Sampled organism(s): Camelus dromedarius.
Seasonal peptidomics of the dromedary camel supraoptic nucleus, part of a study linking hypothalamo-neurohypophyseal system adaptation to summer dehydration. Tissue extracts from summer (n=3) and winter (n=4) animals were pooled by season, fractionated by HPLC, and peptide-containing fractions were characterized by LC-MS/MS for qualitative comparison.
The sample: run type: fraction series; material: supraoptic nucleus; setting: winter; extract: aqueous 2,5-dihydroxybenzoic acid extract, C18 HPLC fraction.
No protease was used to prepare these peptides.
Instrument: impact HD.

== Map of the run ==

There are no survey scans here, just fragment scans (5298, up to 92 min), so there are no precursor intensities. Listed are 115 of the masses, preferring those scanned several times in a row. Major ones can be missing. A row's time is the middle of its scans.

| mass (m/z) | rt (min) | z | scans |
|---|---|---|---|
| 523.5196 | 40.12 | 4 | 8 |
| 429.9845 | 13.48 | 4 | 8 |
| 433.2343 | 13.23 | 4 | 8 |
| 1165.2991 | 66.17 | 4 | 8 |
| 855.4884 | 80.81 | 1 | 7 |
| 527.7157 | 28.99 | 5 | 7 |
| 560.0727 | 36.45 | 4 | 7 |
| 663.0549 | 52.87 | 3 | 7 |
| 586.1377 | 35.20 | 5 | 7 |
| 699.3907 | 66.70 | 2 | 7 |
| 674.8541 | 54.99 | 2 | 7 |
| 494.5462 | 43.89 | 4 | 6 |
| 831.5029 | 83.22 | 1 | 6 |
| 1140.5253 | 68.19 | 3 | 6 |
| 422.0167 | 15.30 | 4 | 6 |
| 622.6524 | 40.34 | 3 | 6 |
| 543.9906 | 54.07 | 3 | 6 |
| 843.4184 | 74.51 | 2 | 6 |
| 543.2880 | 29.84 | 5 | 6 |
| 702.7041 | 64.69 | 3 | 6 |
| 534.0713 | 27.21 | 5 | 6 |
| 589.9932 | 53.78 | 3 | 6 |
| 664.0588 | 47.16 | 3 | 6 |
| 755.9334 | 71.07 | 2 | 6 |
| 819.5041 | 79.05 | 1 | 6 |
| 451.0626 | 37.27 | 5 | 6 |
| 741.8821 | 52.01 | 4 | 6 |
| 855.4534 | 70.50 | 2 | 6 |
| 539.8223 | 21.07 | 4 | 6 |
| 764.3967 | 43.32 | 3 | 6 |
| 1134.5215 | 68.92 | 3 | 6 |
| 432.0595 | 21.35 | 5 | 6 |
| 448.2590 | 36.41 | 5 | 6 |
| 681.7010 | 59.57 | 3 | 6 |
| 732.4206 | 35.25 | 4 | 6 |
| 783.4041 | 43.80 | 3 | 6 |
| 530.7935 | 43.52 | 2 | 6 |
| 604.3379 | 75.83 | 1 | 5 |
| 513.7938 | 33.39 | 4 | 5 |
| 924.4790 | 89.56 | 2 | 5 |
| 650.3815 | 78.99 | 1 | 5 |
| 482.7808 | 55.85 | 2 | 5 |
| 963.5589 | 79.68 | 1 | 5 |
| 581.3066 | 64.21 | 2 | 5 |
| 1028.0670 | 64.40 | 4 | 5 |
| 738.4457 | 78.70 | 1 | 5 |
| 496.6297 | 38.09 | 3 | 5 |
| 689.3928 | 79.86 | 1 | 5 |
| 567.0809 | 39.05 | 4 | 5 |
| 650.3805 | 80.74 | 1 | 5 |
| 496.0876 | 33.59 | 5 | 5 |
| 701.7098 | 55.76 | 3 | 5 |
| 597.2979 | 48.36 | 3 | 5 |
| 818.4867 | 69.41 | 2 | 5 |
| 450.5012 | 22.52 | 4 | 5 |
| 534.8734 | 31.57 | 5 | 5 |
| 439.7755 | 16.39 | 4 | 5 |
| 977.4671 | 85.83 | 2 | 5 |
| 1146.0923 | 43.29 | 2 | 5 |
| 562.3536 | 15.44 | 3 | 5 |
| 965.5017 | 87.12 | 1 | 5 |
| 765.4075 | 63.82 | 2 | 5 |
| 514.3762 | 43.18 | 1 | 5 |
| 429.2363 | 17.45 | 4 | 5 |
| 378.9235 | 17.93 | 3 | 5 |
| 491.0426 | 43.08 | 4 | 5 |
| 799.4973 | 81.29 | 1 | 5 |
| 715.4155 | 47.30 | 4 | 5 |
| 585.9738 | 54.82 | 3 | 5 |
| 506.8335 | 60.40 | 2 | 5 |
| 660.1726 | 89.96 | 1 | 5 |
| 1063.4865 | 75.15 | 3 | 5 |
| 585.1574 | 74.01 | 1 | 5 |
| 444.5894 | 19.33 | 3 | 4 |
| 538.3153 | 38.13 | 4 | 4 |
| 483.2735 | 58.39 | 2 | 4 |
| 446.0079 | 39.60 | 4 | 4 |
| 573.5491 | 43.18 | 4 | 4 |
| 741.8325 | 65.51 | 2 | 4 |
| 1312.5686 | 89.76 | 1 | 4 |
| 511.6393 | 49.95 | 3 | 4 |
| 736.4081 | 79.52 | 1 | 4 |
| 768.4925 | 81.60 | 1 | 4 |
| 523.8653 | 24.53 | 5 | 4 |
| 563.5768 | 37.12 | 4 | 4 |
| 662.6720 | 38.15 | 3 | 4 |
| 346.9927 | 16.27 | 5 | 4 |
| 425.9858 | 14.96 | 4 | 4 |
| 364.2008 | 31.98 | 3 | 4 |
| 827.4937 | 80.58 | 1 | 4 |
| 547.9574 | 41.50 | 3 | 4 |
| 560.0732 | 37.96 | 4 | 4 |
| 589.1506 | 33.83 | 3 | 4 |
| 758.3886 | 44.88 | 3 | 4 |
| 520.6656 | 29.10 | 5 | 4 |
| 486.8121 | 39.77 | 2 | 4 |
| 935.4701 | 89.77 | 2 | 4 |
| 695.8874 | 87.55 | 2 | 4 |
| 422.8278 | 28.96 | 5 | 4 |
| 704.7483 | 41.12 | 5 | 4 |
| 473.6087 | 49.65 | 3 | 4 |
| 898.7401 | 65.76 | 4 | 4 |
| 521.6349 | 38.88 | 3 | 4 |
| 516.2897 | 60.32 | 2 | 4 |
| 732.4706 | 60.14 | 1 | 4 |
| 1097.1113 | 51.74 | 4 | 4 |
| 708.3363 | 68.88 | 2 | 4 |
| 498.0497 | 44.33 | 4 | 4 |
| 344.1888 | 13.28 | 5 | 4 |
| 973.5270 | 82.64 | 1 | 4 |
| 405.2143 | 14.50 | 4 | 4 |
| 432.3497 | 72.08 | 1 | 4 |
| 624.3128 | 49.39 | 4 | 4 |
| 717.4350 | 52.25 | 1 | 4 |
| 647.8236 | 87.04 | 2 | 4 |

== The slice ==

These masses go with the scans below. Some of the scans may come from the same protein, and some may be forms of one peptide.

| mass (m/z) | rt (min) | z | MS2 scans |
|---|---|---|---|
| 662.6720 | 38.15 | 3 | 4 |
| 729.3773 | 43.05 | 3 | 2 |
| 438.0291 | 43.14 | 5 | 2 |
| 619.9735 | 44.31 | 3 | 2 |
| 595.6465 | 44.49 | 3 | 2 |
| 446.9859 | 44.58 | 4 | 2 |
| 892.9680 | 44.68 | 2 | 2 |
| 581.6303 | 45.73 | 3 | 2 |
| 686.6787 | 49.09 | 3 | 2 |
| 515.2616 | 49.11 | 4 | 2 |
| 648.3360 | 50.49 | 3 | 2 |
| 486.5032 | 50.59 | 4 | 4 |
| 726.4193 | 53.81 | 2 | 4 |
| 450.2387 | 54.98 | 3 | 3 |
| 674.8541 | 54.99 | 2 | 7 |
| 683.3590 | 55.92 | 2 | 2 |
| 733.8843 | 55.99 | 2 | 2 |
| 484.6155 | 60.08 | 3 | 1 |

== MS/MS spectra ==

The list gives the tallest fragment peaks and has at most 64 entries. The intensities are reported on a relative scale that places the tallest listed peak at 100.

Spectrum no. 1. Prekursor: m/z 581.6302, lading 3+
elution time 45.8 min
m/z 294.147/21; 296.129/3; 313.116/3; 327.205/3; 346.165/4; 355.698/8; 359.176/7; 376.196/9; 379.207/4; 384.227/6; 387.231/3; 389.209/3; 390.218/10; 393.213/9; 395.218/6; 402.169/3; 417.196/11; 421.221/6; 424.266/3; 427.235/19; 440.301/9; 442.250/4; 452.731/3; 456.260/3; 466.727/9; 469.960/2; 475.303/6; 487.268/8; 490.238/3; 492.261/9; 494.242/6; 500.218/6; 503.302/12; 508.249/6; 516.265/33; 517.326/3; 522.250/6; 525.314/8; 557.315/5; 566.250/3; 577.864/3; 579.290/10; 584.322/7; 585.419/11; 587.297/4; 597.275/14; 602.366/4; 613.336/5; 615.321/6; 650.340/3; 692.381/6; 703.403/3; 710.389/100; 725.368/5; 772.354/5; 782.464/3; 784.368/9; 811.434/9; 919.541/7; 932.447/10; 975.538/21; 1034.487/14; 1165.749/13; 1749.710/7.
Matches:
1) VAAHHPGDFTPSVHASL [high, 90%]
Source protein: Hemoglobin subunit alpha (HBA, P63106) (or a close relative)
Fragment ions: 346.17 = int. AHH | 355.70 = y7^2 | 379.21 = b4 | 421.22 = int. PSVH | 427.24 = y4 | 466.73 = b9^2 | 492.26 = int. PSVHA | 508.25 = b10-18^2 | 516.27 = b5 | 579.29 = int. PSVHAS | 613.34 = y6 | 692.38 = y7-18 | 710.39 = y7 | 811.43 = y8 | 932.45 = b9

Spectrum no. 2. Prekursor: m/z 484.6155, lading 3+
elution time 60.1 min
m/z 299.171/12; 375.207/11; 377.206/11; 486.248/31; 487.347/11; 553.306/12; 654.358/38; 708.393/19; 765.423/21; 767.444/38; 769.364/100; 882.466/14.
Matches:
1) LANVSTVLTSKYR [high, 90%]
Source protein: Hemoglobin subunit alpha (HBA, P63106) (or a close relative)
Fragment ions: 299.17 = b3 | 553.31 = y4 | 654.36 = y5 | 767.44 = y6

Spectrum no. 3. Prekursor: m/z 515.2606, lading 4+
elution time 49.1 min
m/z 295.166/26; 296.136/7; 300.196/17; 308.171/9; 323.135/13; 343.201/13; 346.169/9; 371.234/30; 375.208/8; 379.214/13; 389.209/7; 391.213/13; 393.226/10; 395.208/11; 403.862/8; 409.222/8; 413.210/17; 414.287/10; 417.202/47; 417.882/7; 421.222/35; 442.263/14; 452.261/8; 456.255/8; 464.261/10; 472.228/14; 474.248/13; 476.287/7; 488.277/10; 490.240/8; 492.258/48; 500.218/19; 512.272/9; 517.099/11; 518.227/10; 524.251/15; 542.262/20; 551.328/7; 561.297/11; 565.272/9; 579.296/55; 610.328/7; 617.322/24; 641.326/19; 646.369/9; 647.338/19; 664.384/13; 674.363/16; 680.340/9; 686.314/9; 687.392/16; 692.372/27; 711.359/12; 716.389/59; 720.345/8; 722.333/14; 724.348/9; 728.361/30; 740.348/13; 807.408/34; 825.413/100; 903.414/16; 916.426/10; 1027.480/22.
Matches:
1) VTVAAHHPGDFTPSVHASLD [high, 90%]
Source protein: Hemoglobin subunit alpha (HBA, P63106) (or a close relative)
Fragment ions: 296.14 = int. HAS | 300.20 = b3 | 308.17 = int. VHA | 343.20 = int. TVAA | 371.23 = b4 | 395.21 = int. SVHA | 409.22 = int. HASL | 413.21 = y8^2 | 417.20 = int. AAHH | 421.22 = int. PSVH | 442.26 = b5 | 492.26 = int. PSVHA | 518.23 = int. PGDFT | 524.25 = y5-18 | 542.26 = y5 | 641.33 = y6 | 716.39 = b7 | 728.36 = y7 | 740.35 = y14^2 | 807.41 = y8-18 | 825.41 = y8

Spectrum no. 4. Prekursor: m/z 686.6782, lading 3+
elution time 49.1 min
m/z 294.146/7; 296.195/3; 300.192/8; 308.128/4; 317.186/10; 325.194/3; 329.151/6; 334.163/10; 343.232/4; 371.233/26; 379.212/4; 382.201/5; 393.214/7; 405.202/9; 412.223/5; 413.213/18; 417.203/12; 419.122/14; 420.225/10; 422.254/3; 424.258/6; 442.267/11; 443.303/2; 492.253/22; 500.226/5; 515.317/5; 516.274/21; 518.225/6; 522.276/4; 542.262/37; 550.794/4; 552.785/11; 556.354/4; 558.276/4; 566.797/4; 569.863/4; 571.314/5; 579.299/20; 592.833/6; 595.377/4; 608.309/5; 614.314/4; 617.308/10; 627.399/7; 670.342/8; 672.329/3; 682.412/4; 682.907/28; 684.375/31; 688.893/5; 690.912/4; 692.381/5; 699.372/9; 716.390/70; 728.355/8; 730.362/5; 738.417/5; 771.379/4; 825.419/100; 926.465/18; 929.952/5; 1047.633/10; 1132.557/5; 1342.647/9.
The same neutral mass as scan 3, at another charge and at about the same time. The peaks in common include that scan's b3, b4, b5, b7, y5, y7, y8 and y8^2.
Matches:
1) VTVAAHHPGDFTPSVHASLD [very high, 99%]
Source protein: Hemoglobin subunit alpha (HBA, P63106) (or a close relative)
Fragment ions: 300.19 = b3 | 334.16 = y3 | 371.23 = b4 | 379.21 = int. VAAH | 405.20 = y4 | 413.21 = y8^2 | 417.20 = int. AAHH | 424.26 = b5-18 | 442.27 = b5 | 518.23 = int. PGDFT | 542.26 = y5 | 608.31 = b12-18^2 | 617.31 = b12^2 | 716.39 = b7 | 728.36 = y7 | 825.42 = y8 | 926.47 = y9 | 1132.56 = b11 | 1342.65 = y13

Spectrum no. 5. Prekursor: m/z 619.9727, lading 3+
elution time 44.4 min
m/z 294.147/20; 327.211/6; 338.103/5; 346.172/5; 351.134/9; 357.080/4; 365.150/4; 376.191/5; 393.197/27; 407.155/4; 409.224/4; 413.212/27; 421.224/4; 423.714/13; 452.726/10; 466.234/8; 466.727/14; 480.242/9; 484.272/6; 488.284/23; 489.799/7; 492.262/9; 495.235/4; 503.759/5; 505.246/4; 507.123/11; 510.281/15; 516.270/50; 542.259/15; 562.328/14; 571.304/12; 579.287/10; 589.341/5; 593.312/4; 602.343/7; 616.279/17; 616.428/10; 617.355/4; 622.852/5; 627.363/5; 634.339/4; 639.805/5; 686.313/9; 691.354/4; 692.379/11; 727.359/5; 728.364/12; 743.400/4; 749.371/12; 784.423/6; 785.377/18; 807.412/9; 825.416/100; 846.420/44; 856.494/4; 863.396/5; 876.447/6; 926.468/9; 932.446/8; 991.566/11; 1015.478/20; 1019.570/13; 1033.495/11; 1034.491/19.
Compared with scan 1, this peptide measures about 115.03 Da heavier. Shared peaks include that scan's b5, b9 and b9^2. Moved by the same mass, divided by the ion's charge: that scan's y4 to 542.26 (y5 here), y6 to 728.36 (y7 here), y7 to 825.42 (y8 here), y7^2 to 413.21 (y8^2 here), y8 to 926.47 (y9 here).
Matches:
1) VAAHHPGDFTPSVHASLD [high, 90%]
Source protein: Hemoglobin subunit alpha (HBA, P63106) (or a close relative)
Fragment ions: 409.22 = int. HASL | 413.21 = y8^2 | 421.22 = int. PSVH | 466.73 = b9^2 | 492.26 = int. PSVHA | 516.27 = b5 | 542.26 = y5 | 727.36 = b14^2 | 728.36 = y7 | 785.38 = b8 | 807.41 = y8-18 | 825.42 = y8 | 926.47 = y9 | 932.45 = b9 | 1015.48 = b10-18 | 1033.50 = b10

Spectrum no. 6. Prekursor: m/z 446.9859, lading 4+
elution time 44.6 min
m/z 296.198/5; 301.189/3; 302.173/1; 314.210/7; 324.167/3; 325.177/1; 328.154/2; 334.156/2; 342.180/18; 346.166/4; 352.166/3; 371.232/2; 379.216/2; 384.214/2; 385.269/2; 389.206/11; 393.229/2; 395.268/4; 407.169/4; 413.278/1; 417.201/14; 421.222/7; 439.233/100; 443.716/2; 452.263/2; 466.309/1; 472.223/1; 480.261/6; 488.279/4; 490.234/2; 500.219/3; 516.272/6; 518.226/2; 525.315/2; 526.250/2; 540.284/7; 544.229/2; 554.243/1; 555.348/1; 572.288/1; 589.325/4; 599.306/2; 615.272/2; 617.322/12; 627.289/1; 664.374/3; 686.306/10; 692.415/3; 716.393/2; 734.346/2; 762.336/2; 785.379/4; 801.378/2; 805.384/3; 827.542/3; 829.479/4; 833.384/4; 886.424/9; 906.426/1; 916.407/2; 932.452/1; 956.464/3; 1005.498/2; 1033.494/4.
Matches:
1) LVTVAAHHPGDFTPSVH [very high, 99%]
Source protein: Hemoglobin subunit alpha (HBA, P63106) (or a close relative)
Fragment ions: 296.20 = b3-18 | 314.21 = b3 | 324.17 = y3-18 | 342.18 = y3 | 346.17 = int. AHH | 371.23 = int. VTVA | 395.27 = b4-18 | 407.17 = int. HPGD | 413.28 = b4 | 417.20 = int. AAHH | 421.22 = y4-18 | 439.23 = y4 | 466.31 = b5-18 | 518.23 = int. PGDFT | 540.28 = y5 | 555.35 = b6 | 692.42 = b7 | 829.48 = b8 | 956.46 = y9

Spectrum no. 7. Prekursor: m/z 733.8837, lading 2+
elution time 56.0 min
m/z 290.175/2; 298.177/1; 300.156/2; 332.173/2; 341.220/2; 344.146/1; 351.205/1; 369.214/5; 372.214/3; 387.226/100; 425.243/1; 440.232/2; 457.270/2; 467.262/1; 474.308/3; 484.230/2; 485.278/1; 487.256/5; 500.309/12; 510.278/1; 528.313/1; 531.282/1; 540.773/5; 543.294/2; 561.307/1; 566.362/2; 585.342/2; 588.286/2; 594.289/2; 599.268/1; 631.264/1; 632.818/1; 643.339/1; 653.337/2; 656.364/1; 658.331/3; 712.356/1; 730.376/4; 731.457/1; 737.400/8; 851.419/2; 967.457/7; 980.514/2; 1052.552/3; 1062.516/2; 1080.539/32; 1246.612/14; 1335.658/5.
Matches:
1) TKAADHLDDLPSAL [very high, 99%]
Source protein: Hemoglobin subunit alpha (HBA, P63106) (or a close relative)
Fragment ions: 290.18 = y3 | 298.18 = int. LPS | 344.15 = int. LDD | 369.21 = y4-18 | 387.23 = y4 | 484.23 = b9^2 | 487.26 = b5 | 500.31 = y5 | 540.77 = b10^2 | 632.82 = b12^2 | 712.36 = y7-18 | 730.38 = y7 | 737.40 = b7 | 967.46 = b9 | 980.51 = y9 | 1052.55 = a10 | 1062.52 = b10-18 | 1080.54 = b10 | 1246.61 = b12-18 | 1335.66 = b13

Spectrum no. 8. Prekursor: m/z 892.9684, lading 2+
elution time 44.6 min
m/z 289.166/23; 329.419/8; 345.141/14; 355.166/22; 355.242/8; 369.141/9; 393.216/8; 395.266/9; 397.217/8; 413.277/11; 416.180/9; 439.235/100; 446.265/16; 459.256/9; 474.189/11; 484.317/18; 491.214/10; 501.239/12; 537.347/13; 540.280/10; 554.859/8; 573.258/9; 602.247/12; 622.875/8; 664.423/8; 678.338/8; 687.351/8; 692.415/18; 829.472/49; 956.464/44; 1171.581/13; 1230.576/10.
Same neutral mass as scan 6, at another charge and at about the same time. Shared peaks include scan 6's b4, b7, b8, y4, y5 and y9.
Matches:
1) LVTVAAHHPGDFTPSVH [very high, 99%]
Source protein: Hemoglobin subunit alpha (HBA, P63106) (or a close relative)
Fragment ions: 395.27 = b4-18 | 413.28 = b4 | 439.24 = y4 | 484.32 = b5 | 537.35 = b6-18 | 540.28 = y5 | 664.42 = a7 | 687.35 = y6 | 692.42 = b7 | 829.47 = b8 | 956.46 = y9 | 1230.58 = y11

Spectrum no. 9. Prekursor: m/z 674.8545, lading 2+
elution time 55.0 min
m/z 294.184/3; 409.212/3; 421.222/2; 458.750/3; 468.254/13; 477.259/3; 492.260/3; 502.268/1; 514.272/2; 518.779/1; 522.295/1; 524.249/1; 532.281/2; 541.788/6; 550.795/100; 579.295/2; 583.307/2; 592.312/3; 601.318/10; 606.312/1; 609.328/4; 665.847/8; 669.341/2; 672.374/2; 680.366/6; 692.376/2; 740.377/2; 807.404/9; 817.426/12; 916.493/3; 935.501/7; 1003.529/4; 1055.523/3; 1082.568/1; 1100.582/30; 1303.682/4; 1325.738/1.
Matches:
1) FTPSVHASLDKF [very high, 99%]
Source protein: Hemoglobin subunit alpha (HBA, P63106) (or a close relative)
Fragment ions: 294.18 = y2 | 409.21 = y3 | 421.22 = int. PSVH | 458.75 = y8^2 | 492.26 = int. PSVHA | 502.27 = y9^2 | 514.27 = b5-18 | 522.30 = y4 | 532.28 = b5 | 541.79 = y10-18^2 | 550.80 = y10^2 | 579.30 = int. PSVHAS | 583.31 = b11-18^2 | 592.31 = b11^2 | 601.32 = y11^2 | 609.33 = y5 | 665.85 = prec-18^2 | 669.34 = b6 | 680.37 = y6 | 740.38 = b7 | 817.43 = y7 | 916.49 = y8 | 1003.53 = y9 | 1055.52 = b10 | 1082.57 = y10-18 | 1100.58 = y10

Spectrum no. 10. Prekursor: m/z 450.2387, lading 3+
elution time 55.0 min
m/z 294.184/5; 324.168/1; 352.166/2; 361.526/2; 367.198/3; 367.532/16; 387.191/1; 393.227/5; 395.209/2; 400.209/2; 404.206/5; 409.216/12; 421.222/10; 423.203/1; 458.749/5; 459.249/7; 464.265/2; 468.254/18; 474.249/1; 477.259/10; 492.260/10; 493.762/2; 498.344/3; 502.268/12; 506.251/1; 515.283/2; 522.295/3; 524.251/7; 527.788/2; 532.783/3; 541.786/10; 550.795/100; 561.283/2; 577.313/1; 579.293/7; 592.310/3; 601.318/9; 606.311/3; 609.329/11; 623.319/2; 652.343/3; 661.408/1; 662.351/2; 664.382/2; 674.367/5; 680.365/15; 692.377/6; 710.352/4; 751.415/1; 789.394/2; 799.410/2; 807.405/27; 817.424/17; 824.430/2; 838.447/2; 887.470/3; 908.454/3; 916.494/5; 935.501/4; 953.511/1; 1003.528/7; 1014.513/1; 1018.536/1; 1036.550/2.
Same neutral mass as scan 9, in a different charge state and at about the same time. Shared peaks include scan 9's y6, y7, y8, y8^2, y9, y9^2, y10^2 and y11^2.
Matches:
1) FTPSVHASLDKF [very high, 99%]
Source protein: Hemoglobin subunit alpha (HBA, P63106) (or a close relative)
Fragment ions: 294.18 = y2 | 324.17 = int. SVH | 367.53 = y10^3 | 387.19 = int. ASLD | 395.21 = int. SVHA | 400.21 = y7-18^2 | 409.22 = y3 | 421.22 = int. PSVH | 458.75 = y8^2 | 492.26 = int. PSVHA | 502.27 = y9^2 | 522.30 = y4 | 541.79 = y10-18^2 | 550.80 = y10^2 | 579.29 = int. PSVHAS | 592.31 = b11^2 | 601.32 = y11^2 | 609.33 = y5 | 662.35 = y6-18 | 680.37 = y6 | 799.41 = y7-18 | 817.42 = y7 | 916.49 = y8 | 1003.53 = y9

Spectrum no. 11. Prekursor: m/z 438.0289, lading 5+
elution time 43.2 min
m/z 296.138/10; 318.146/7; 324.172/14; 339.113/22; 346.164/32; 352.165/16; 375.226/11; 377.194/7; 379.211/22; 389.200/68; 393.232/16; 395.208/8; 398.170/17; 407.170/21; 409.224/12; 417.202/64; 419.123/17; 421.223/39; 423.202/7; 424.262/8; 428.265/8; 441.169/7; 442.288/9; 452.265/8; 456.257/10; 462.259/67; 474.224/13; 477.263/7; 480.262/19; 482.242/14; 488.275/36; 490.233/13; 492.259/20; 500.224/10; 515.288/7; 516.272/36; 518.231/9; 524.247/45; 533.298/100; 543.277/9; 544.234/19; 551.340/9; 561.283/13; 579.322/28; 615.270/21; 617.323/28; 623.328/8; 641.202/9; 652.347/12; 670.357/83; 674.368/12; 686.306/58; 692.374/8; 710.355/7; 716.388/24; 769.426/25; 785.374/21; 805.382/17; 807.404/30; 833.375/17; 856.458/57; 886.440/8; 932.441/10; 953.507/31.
Relative to scan 3, this peptide measures about 128.09 Da heavier. The peaks in common include scan 3's b7. Shifted by that mass, divided by the ion's charge: scan 3's y5 to 670.36 (y6 here), y6 to 769.43 (y7 here), y7 to 856.46 (y8 here), y8 to 953.51 (y9 here), y8^2 to 477.26 (y9^2 here).
Matches:
1) VTVAAHHPGDFTPSVHASLDK [high, 90%]
Source protein: Hemoglobin subunit alpha (HBA, P63106) (or a close relative)
Fragment ions: 296.14 = int. HAS | 346.16 = int. AHH | 375.23 = y3 | 379.21 = int. VAAH | 395.21 = int. SVHA | 407.17 = int. HPGD | 409.22 = int. HASL | 417.20 = int. AAHH | 421.22 = int. PSVH | 424.26 = b5-18 | 462.26 = y4 | 477.26 = y9^2 | 492.26 = int. PSVHA | 515.29 = y5-18 | 516.27 = y5-17 | 518.23 = int. PGDFT | 533.30 = y5 | 652.35 = y6-18 | 670.36 = y6 | 716.39 = b7 | 769.43 = y7 | 856.46 = y8 | 953.51 = y9

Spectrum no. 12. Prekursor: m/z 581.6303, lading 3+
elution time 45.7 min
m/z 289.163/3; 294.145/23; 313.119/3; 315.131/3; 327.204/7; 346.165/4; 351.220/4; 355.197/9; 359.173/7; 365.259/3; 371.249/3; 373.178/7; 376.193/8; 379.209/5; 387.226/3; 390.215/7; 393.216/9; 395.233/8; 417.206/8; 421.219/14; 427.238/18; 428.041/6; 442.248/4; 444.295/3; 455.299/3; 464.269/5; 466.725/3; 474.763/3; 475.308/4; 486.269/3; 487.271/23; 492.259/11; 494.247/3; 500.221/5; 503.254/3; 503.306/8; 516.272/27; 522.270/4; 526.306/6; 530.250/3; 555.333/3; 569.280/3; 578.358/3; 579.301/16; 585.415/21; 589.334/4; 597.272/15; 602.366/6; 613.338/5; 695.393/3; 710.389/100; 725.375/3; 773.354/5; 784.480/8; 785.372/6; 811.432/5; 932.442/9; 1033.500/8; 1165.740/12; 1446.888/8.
The same precursor as scan 1 and at about the same time. Recurring here: scan 1's b4, b5, b9, b9^2, y4, y6, y7 and y8.
Matches:
1) VAAHHPGDFTPSVHASL [very high, 99%]
Source protein: Hemoglobin subunit alpha (HBA, P63106) (or a close relative)
Fragment ions: 346.17 = int. AHH | 379.21 = b4 | 417.21 = int. AAHH | 427.24 = y4 | 466.73 = b9^2 | 492.26 = int. PSVHA | 516.27 = b5 | 526.31 = y5 | 613.34 = y6 | 710.39 = y7 | 785.37 = b8 | 811.43 = y8 | 932.44 = b9 | 1033.50 = b10

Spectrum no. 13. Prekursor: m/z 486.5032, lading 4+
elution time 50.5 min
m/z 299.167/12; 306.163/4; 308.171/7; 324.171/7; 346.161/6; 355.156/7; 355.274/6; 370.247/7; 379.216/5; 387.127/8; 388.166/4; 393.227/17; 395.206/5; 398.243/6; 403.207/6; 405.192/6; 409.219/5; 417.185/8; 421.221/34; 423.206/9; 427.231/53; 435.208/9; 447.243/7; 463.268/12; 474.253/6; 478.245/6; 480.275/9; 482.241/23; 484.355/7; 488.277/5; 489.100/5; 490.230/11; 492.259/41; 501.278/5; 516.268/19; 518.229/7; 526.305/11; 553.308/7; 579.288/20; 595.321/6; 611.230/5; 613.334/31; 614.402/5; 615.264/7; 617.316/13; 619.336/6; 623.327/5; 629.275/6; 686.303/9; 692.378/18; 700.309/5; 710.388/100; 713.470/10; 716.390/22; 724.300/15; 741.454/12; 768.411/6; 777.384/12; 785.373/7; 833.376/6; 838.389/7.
Compared with scan 4, the neutral mass is about 115.03 Da lighter. Recurring here: that scan's b7 and b12^2. Shifted by that mass: scan 4's y5 to 427.23 (y4 here), y7 to 613.33 (y6 here), y8 to 710.39 (y7 here).
Matches:
1) VTVAAHHPGDFTPSVHASL [high, 90%]
Source protein: Hemoglobin subunit alpha (HBA, P63106) (or a close relative)
Fragment ions: 324.17 = int. SVH | 395.21 = int. SVHA | 409.22 = y4-18 | 421.22 = int. PSVH | 427.23 = y4 | 482.24 = prec-17^4 | 492.26 = int. PSVHA | 518.23 = int. PGDFT | 526.31 = y5 | 595.32 = y6-18 | 613.33 = y6 | 617.32 = b12^2 | 692.38 = y7-18 | 710.39 = y7 | 716.39 = b7

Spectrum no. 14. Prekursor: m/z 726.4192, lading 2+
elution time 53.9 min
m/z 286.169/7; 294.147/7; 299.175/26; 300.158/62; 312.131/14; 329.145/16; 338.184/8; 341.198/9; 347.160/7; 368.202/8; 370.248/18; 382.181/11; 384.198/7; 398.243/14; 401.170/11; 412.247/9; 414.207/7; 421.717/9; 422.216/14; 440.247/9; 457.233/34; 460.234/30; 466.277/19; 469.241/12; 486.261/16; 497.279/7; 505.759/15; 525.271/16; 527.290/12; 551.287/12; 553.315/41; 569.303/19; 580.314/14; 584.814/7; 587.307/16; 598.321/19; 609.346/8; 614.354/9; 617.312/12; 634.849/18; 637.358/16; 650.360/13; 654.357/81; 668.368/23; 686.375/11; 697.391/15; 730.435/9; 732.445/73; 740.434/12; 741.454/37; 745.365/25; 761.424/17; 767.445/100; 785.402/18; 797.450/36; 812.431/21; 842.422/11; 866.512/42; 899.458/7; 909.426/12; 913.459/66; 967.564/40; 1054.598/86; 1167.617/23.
Same neutral mass as scan 2, at another charge, but 6 min earlier. The peaks in common include that scan's b3, y4, y5 and y6.
Matches:
1) LANVSTVLTSKYR [very high, 99%]
Source protein: Hemoglobin subunit alpha (HBA, P63106) (or a close relative)
Fragment ions: 299.18 = b3 | 338.18 = y2 | 370.25 = a4 | 398.24 = b4 | 466.28 = y3 | 553.32 = y4 | 569.30 = b6-17 | 654.36 = y5 | 668.37 = b7-17 | 767.45 = y6 | 866.51 = y7 | 967.56 = y8 | 1054.60 = y9

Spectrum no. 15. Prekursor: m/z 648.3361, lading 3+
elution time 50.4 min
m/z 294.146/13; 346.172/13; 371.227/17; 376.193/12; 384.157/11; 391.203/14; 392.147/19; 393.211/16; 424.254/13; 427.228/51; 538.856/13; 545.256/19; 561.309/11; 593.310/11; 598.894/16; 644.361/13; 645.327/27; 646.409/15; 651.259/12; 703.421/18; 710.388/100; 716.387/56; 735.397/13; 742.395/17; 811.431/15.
The same neutral mass as scan 13, in a different charge state and at about the same time. Recurring here: scan 13's b7, y4 and y7.
Matches:
1) VTVAAHHPGDFTPSVHASL [high, 90%]
Source protein: Hemoglobin subunit alpha (HBA, P63106) (or a close relative)
Fragment ions: 371.23 = b4 | 424.25 = b5-18 | 427.23 = y4 | 561.31 = b6-18 | 710.39 = y7 | 716.39 = b7 | 811.43 = y8

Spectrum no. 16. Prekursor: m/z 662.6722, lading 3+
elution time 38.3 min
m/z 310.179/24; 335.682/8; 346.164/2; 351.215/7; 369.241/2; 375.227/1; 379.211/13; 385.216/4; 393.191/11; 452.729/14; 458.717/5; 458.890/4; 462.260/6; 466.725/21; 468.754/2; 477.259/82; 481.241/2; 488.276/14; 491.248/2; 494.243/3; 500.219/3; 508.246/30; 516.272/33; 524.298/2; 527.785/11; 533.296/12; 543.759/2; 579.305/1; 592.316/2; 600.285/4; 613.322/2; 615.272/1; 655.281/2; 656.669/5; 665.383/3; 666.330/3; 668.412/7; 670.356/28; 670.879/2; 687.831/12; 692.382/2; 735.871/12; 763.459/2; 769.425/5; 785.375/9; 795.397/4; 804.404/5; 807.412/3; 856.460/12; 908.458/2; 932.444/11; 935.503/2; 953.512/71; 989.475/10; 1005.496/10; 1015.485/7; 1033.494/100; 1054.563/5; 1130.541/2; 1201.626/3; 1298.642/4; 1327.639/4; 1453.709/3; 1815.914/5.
Against scan 5, this peptide measures about 128.10 Da heavier. Shared peaks include scan 5's b5, b8, b9, b9^2 and b10. Shifted by that mass, divided by the ion's charge: that scan's y5 to 670.36 (y6 here), y7 to 856.46 (y8 here), y8 to 953.51 (y9 here), y8^2 to 477.26 (y9^2 here), y9 to 1054.56 (y10 here).
Matches:
1) VAAHHPGDFTPSVHASLDK [very high, 99%]
Source protein: Hemoglobin subunit alpha (HBA, P63106) (or a close relative)
Fragment ions: 335.68 = y6^2 | 346.16 = int. AHH | 351.22 = a4 | 375.23 = y3 | 379.21 = b4 | 385.22 = y7^2 | 393.19 = b8^2 | 462.26 = y4 | 466.73 = b9^2 | 477.26 = y9^2 | 488.28 = a5 | 508.25 = b10-18^2 | 516.27 = b5 | 527.79 = y10^2 | 533.30 = y5 | 592.32 = y11-18^2 | 600.29 = b12-18^2 | 613.32 = b6 | 656.67 = prec-18^3 | 670.36 = y6 | 735.87 = y14^2 | 769.43 = y7 | 785.38 = b8 | 795.40 = y15-18^2 | 804.40 = y15^2 | 856.46 = y8 | 908.46 = y17^2 | 932.44 = b9 | 935.50 = y9-18 | 953.51 = y9 | 1005.50 = a10 | 1015.49 = b10-18 | 1033.49 = b10 | 1054.56 = y10 | 1130.54 = b11 | 1201.63 = y11 | 1298.64 = b13-18 | 1453.71 = b14

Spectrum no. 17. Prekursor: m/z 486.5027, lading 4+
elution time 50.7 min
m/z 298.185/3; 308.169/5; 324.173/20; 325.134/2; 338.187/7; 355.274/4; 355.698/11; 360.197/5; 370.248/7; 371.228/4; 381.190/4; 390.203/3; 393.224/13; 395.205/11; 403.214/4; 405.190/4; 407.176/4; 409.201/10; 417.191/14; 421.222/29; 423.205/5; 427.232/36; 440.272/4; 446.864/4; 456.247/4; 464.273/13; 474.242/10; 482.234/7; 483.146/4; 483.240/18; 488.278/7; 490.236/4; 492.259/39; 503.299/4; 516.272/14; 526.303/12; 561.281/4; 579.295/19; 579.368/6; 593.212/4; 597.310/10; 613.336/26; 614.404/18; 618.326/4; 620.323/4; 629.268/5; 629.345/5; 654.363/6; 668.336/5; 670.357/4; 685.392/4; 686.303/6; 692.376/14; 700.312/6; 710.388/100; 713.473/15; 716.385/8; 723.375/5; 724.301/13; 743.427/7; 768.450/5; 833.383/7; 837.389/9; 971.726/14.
The same precursor as scan 13 and at about the same time. Shared peaks include that scan's b7, y4, y5, y6 and y7.
Matches:
1) VTVAAHHPGDFTPSVHASL [high, 90%]
Source protein: Hemoglobin subunit alpha (HBA, P63106) (or a close relative)
Fragment ions: 355.70 = y7^2 | 371.23 = b4 | 395.21 = int. SVHA | 421.22 = int. PSVH | 427.23 = y4 | 492.26 = int. PSVHA | 526.30 = y5 | 579.30 = int. PSVHAS | 613.34 = y6 | 692.38 = y7-18 | 710.39 = y7 | 716.39 = b7

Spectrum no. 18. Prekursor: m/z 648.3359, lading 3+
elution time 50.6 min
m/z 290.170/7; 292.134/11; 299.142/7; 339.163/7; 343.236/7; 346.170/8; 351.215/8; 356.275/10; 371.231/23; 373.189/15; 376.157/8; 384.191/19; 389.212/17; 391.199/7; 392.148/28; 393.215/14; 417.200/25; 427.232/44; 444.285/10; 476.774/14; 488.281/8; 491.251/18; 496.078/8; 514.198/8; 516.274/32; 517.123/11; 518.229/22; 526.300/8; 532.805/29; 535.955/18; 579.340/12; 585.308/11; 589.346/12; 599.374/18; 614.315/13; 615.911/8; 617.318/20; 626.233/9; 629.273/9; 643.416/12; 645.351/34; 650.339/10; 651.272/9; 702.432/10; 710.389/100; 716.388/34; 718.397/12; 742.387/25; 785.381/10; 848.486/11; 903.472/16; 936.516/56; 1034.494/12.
Same precursor as scan 15 and at about the same time. The peaks in common include scan 15's b4, b7, y4 and y7.
Matches:
1) VTVAAHHPGDFTPSVHASL [high, 90%]
Source protein: Hemoglobin subunit alpha (HBA, P63106) (or a close relative)
Fragment ions: 290.17 = y3 | 343.24 = a4 | 371.23 = b4 | 417.20 = int. AAHH | 427.23 = y4 | 518.23 = int. PGDFT | 526.30 = y5 | 614.32 = y12^2 | 617.32 = b12^2 | 710.39 = y7 | 716.39 = b7

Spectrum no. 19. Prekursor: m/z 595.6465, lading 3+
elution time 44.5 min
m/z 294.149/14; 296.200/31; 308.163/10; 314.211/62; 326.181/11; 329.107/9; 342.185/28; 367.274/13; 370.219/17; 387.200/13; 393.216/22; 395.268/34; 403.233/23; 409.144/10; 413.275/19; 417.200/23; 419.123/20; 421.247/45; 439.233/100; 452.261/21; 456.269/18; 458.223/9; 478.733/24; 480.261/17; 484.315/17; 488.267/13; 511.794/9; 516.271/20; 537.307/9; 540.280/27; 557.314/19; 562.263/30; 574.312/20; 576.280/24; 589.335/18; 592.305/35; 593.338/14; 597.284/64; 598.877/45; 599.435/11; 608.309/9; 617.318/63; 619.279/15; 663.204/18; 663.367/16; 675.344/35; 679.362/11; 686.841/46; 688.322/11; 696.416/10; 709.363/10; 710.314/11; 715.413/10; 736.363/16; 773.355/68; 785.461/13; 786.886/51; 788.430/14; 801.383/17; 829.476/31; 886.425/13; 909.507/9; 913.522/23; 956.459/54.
The same neutral mass as scan 6, at another charge and at about the same time. Recurring here: that scan's b3, b4, b8, y3, y4, y5 and y9.
Matches:
1) LVTVAAHHPGDFTPSVH [high, 90%]
Source protein: Hemoglobin subunit alpha (HBA, P63106) (or a close relative)
Fragment ions: 296.20 = b3-18 | 314.21 = b3 | 342.19 = y3 | 395.27 = b4-18 | 413.28 = b4 | 417.20 = int. AAHH | 439.23 = y4 | 478.73 = y9^2 | 484.32 = b5 | 540.28 = y5 | 686.84 = y13^2 | 736.36 = y14^2 | 786.89 = y15^2 | 829.48 = b8 | 956.46 = y9

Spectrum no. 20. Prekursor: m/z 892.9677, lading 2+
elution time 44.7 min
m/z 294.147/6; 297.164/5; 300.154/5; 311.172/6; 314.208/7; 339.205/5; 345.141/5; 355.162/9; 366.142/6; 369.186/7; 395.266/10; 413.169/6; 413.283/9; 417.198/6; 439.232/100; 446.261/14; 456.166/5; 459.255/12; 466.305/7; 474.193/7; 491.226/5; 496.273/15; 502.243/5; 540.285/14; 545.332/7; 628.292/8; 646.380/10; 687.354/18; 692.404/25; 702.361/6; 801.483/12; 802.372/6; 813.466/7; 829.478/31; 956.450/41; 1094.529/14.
The same precursor as scan 8 and at about the same time. The peaks in common include that scan's b4, b7, b8, y4, y5, y6 and y9.
Matches:
1) LVTVAAHHPGDFTPSVH [very high, 99%]
Source protein: Hemoglobin subunit alpha (HBA, P63106) (or a close relative)
Fragment ions: 314.21 = b3 | 395.27 = b4-18 | 413.28 = b4 | 417.20 = int. AAHH | 439.23 = y4 | 466.31 = b5-18 | 540.29 = y5 | 687.35 = y6 | 692.40 = b7 | 802.37 = y7 | 829.48 = b8 | 956.45 = y9

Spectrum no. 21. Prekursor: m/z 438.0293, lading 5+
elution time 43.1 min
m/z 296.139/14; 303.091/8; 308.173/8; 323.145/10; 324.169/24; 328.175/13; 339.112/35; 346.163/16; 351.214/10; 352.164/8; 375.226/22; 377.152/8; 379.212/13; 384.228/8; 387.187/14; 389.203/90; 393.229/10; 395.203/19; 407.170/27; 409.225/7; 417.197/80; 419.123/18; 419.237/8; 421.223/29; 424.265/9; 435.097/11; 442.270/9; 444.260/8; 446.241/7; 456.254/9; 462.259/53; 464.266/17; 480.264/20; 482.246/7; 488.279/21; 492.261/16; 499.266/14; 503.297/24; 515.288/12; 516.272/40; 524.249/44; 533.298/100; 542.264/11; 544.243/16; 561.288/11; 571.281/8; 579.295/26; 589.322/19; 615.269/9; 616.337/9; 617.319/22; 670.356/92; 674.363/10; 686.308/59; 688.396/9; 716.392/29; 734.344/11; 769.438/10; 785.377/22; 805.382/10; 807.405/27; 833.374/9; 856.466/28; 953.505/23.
Same precursor as scan 11 and at about the same time. Shared peaks include scan 11's b7, y3, y4, y5, y6, y8 and y9.
Matches:
1) VTVAAHHPGDFTPSVHASLDK [high, 90%]
Source protein: Hemoglobin subunit alpha (HBA, P63106) (or a close relative)
Fragment ions: 296.14 = int. HAS | 308.17 = int. VHA | 324.17 = int. SVH | 346.16 = int. AHH | 375.23 = y3 | 379.21 = int. VAAH | 407.17 = int. HPGD | 409.23 = int. HASL | 421.22 = int. PSVH | 424.27 = b5-18 | 442.27 = b5 | 462.26 = y4 | 492.26 = int. PSVHA | 515.29 = y5-18 | 516.27 = y5-17 | 533.30 = y5 | 579.30 = int. PSVHAS | 670.36 = y6 | 688.40 = a7 | 716.39 = b7 | 856.47 = y8 | 953.51 = y9

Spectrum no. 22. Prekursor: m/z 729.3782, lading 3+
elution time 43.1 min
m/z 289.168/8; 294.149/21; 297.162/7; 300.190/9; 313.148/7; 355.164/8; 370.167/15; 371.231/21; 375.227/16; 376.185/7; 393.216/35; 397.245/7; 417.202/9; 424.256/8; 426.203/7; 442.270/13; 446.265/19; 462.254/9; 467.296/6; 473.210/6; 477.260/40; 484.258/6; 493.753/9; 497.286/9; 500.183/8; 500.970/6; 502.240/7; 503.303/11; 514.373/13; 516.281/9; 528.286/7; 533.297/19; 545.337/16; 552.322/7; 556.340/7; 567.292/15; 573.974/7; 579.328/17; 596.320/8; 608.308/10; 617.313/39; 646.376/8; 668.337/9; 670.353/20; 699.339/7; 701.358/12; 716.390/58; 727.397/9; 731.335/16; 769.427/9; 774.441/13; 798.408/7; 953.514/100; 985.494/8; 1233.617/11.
Same neutral mass as scan 21, at another charge and at about the same time. Recurring here: that scan's b5, b7, y3, y5, y6 and y9.
Matches:
1) VTVAAHHPGDFTPSVHASLDK [very high, 99%]
Source protein: Hemoglobin subunit alpha (HBA, P63106) (or a close relative)
Fragment ions: 371.23 = b4 | 375.23 = y3 | 417.20 = int. AAHH | 424.26 = b5-18 | 442.27 = b5 | 477.26 = y9^2 | 533.30 = y5 | 579.33 = b6 | 608.31 = b12-18^2 | 617.31 = b12^2 | 670.35 = y6 | 716.39 = b7 | 769.43 = y7 | 953.51 = y9 | 985.49 = b10 | 1233.62 = b12

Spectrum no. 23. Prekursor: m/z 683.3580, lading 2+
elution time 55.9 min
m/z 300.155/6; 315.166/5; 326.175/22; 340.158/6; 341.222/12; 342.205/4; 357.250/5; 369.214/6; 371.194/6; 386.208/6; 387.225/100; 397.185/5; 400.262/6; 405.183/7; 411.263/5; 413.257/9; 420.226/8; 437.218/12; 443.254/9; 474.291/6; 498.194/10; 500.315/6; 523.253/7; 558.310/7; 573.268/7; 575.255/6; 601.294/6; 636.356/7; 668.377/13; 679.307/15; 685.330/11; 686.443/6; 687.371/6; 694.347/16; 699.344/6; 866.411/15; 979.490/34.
Compared with scan 7, this peptide measures about 101.05 Da lighter. Shared peaks include that scan's y4 and y5. Shifted by that mass: scan 7's b5 to 386.21 (b4 here), b7 to 636.36 (b6 here), b9 to 866.41 (b8 here), b10 to 979.49 (b9 here).
Matches:
1) KAADHLDDLPSAL [high, 90%]
Source protein: Hemoglobin subunit alpha (HBA, P63106) (or a close relative)
Fragment ions: 326.18 = int. DLP | 369.21 = y4-18 | 386.21 = b4 | 387.23 = y4 | 437.22 = int. ADHL | 500.32 = y5 | 636.36 = b6 | 866.41 = b8 | 979.49 = b9

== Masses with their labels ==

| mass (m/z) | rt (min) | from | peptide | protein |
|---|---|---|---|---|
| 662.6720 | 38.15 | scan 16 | VAAHHPGDFTPSVHASLDK | HBA (or a close relative) |
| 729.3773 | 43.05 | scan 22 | VTVAAHHPGDFTPSVHASLDK | HBA (or a close relative) |
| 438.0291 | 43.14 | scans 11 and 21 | VTVAAHHPGDFTPSVHASLDK | HBA (or a close relative) |
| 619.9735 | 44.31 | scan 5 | VAAHHPGDFTPSVHASLD | HBA (or a close relative) |
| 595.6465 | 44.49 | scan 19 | LVTVAAHHPGDFTPSVH | HBA (or a close relative) |
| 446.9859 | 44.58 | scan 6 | LVTVAAHHPGDFTPSVH | HBA (or a close relative) |
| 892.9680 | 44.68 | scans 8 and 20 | LVTVAAHHPGDFTPSVH | HBA (or a close relative) |
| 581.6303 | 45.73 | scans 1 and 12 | VAAHHPGDFTPSVHASL | HBA (or a close relative) |
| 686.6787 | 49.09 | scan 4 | VTVAAHHPGDFTPSVHASLD | HBA (or a close relative) |
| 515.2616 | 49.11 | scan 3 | VTVAAHHPGDFTPSVHASLD | HBA (or a close relative) |
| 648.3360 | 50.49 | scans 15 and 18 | VTVAAHHPGDFTPSVHASL | HBA (or a close relative) |
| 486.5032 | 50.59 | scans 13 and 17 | VTVAAHHPGDFTPSVHASL | HBA (or a close relative) |
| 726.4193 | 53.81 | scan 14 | LANVSTVLTSKYR | HBA (or a close relative) |
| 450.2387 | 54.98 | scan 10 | FTPSVHASLDKF | HBA (or a close relative) |
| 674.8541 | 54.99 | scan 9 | FTPSVHASLDKF | HBA (or a close relative) |
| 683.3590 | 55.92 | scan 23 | KAADHLDDLPSAL | HBA (or a close relative) |
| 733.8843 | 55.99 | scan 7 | TKAADHLDDLPSAL | HBA (or a close relative) |
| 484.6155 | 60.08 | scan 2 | LANVSTVLTSKYR | HBA (or a close relative) |

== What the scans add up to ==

- Scans 1, 2, 3, 4, 5, 6, 7, 8, 9, 10, 11, 12, 13, 14, 15, 16, 17, 18, 19, 20, 21, 22 and 23: 11 peptides of Hemoglobin subunit alpha (HBA, P63106). These scans cover residues 67-80 and 106-141 of its 141 residues.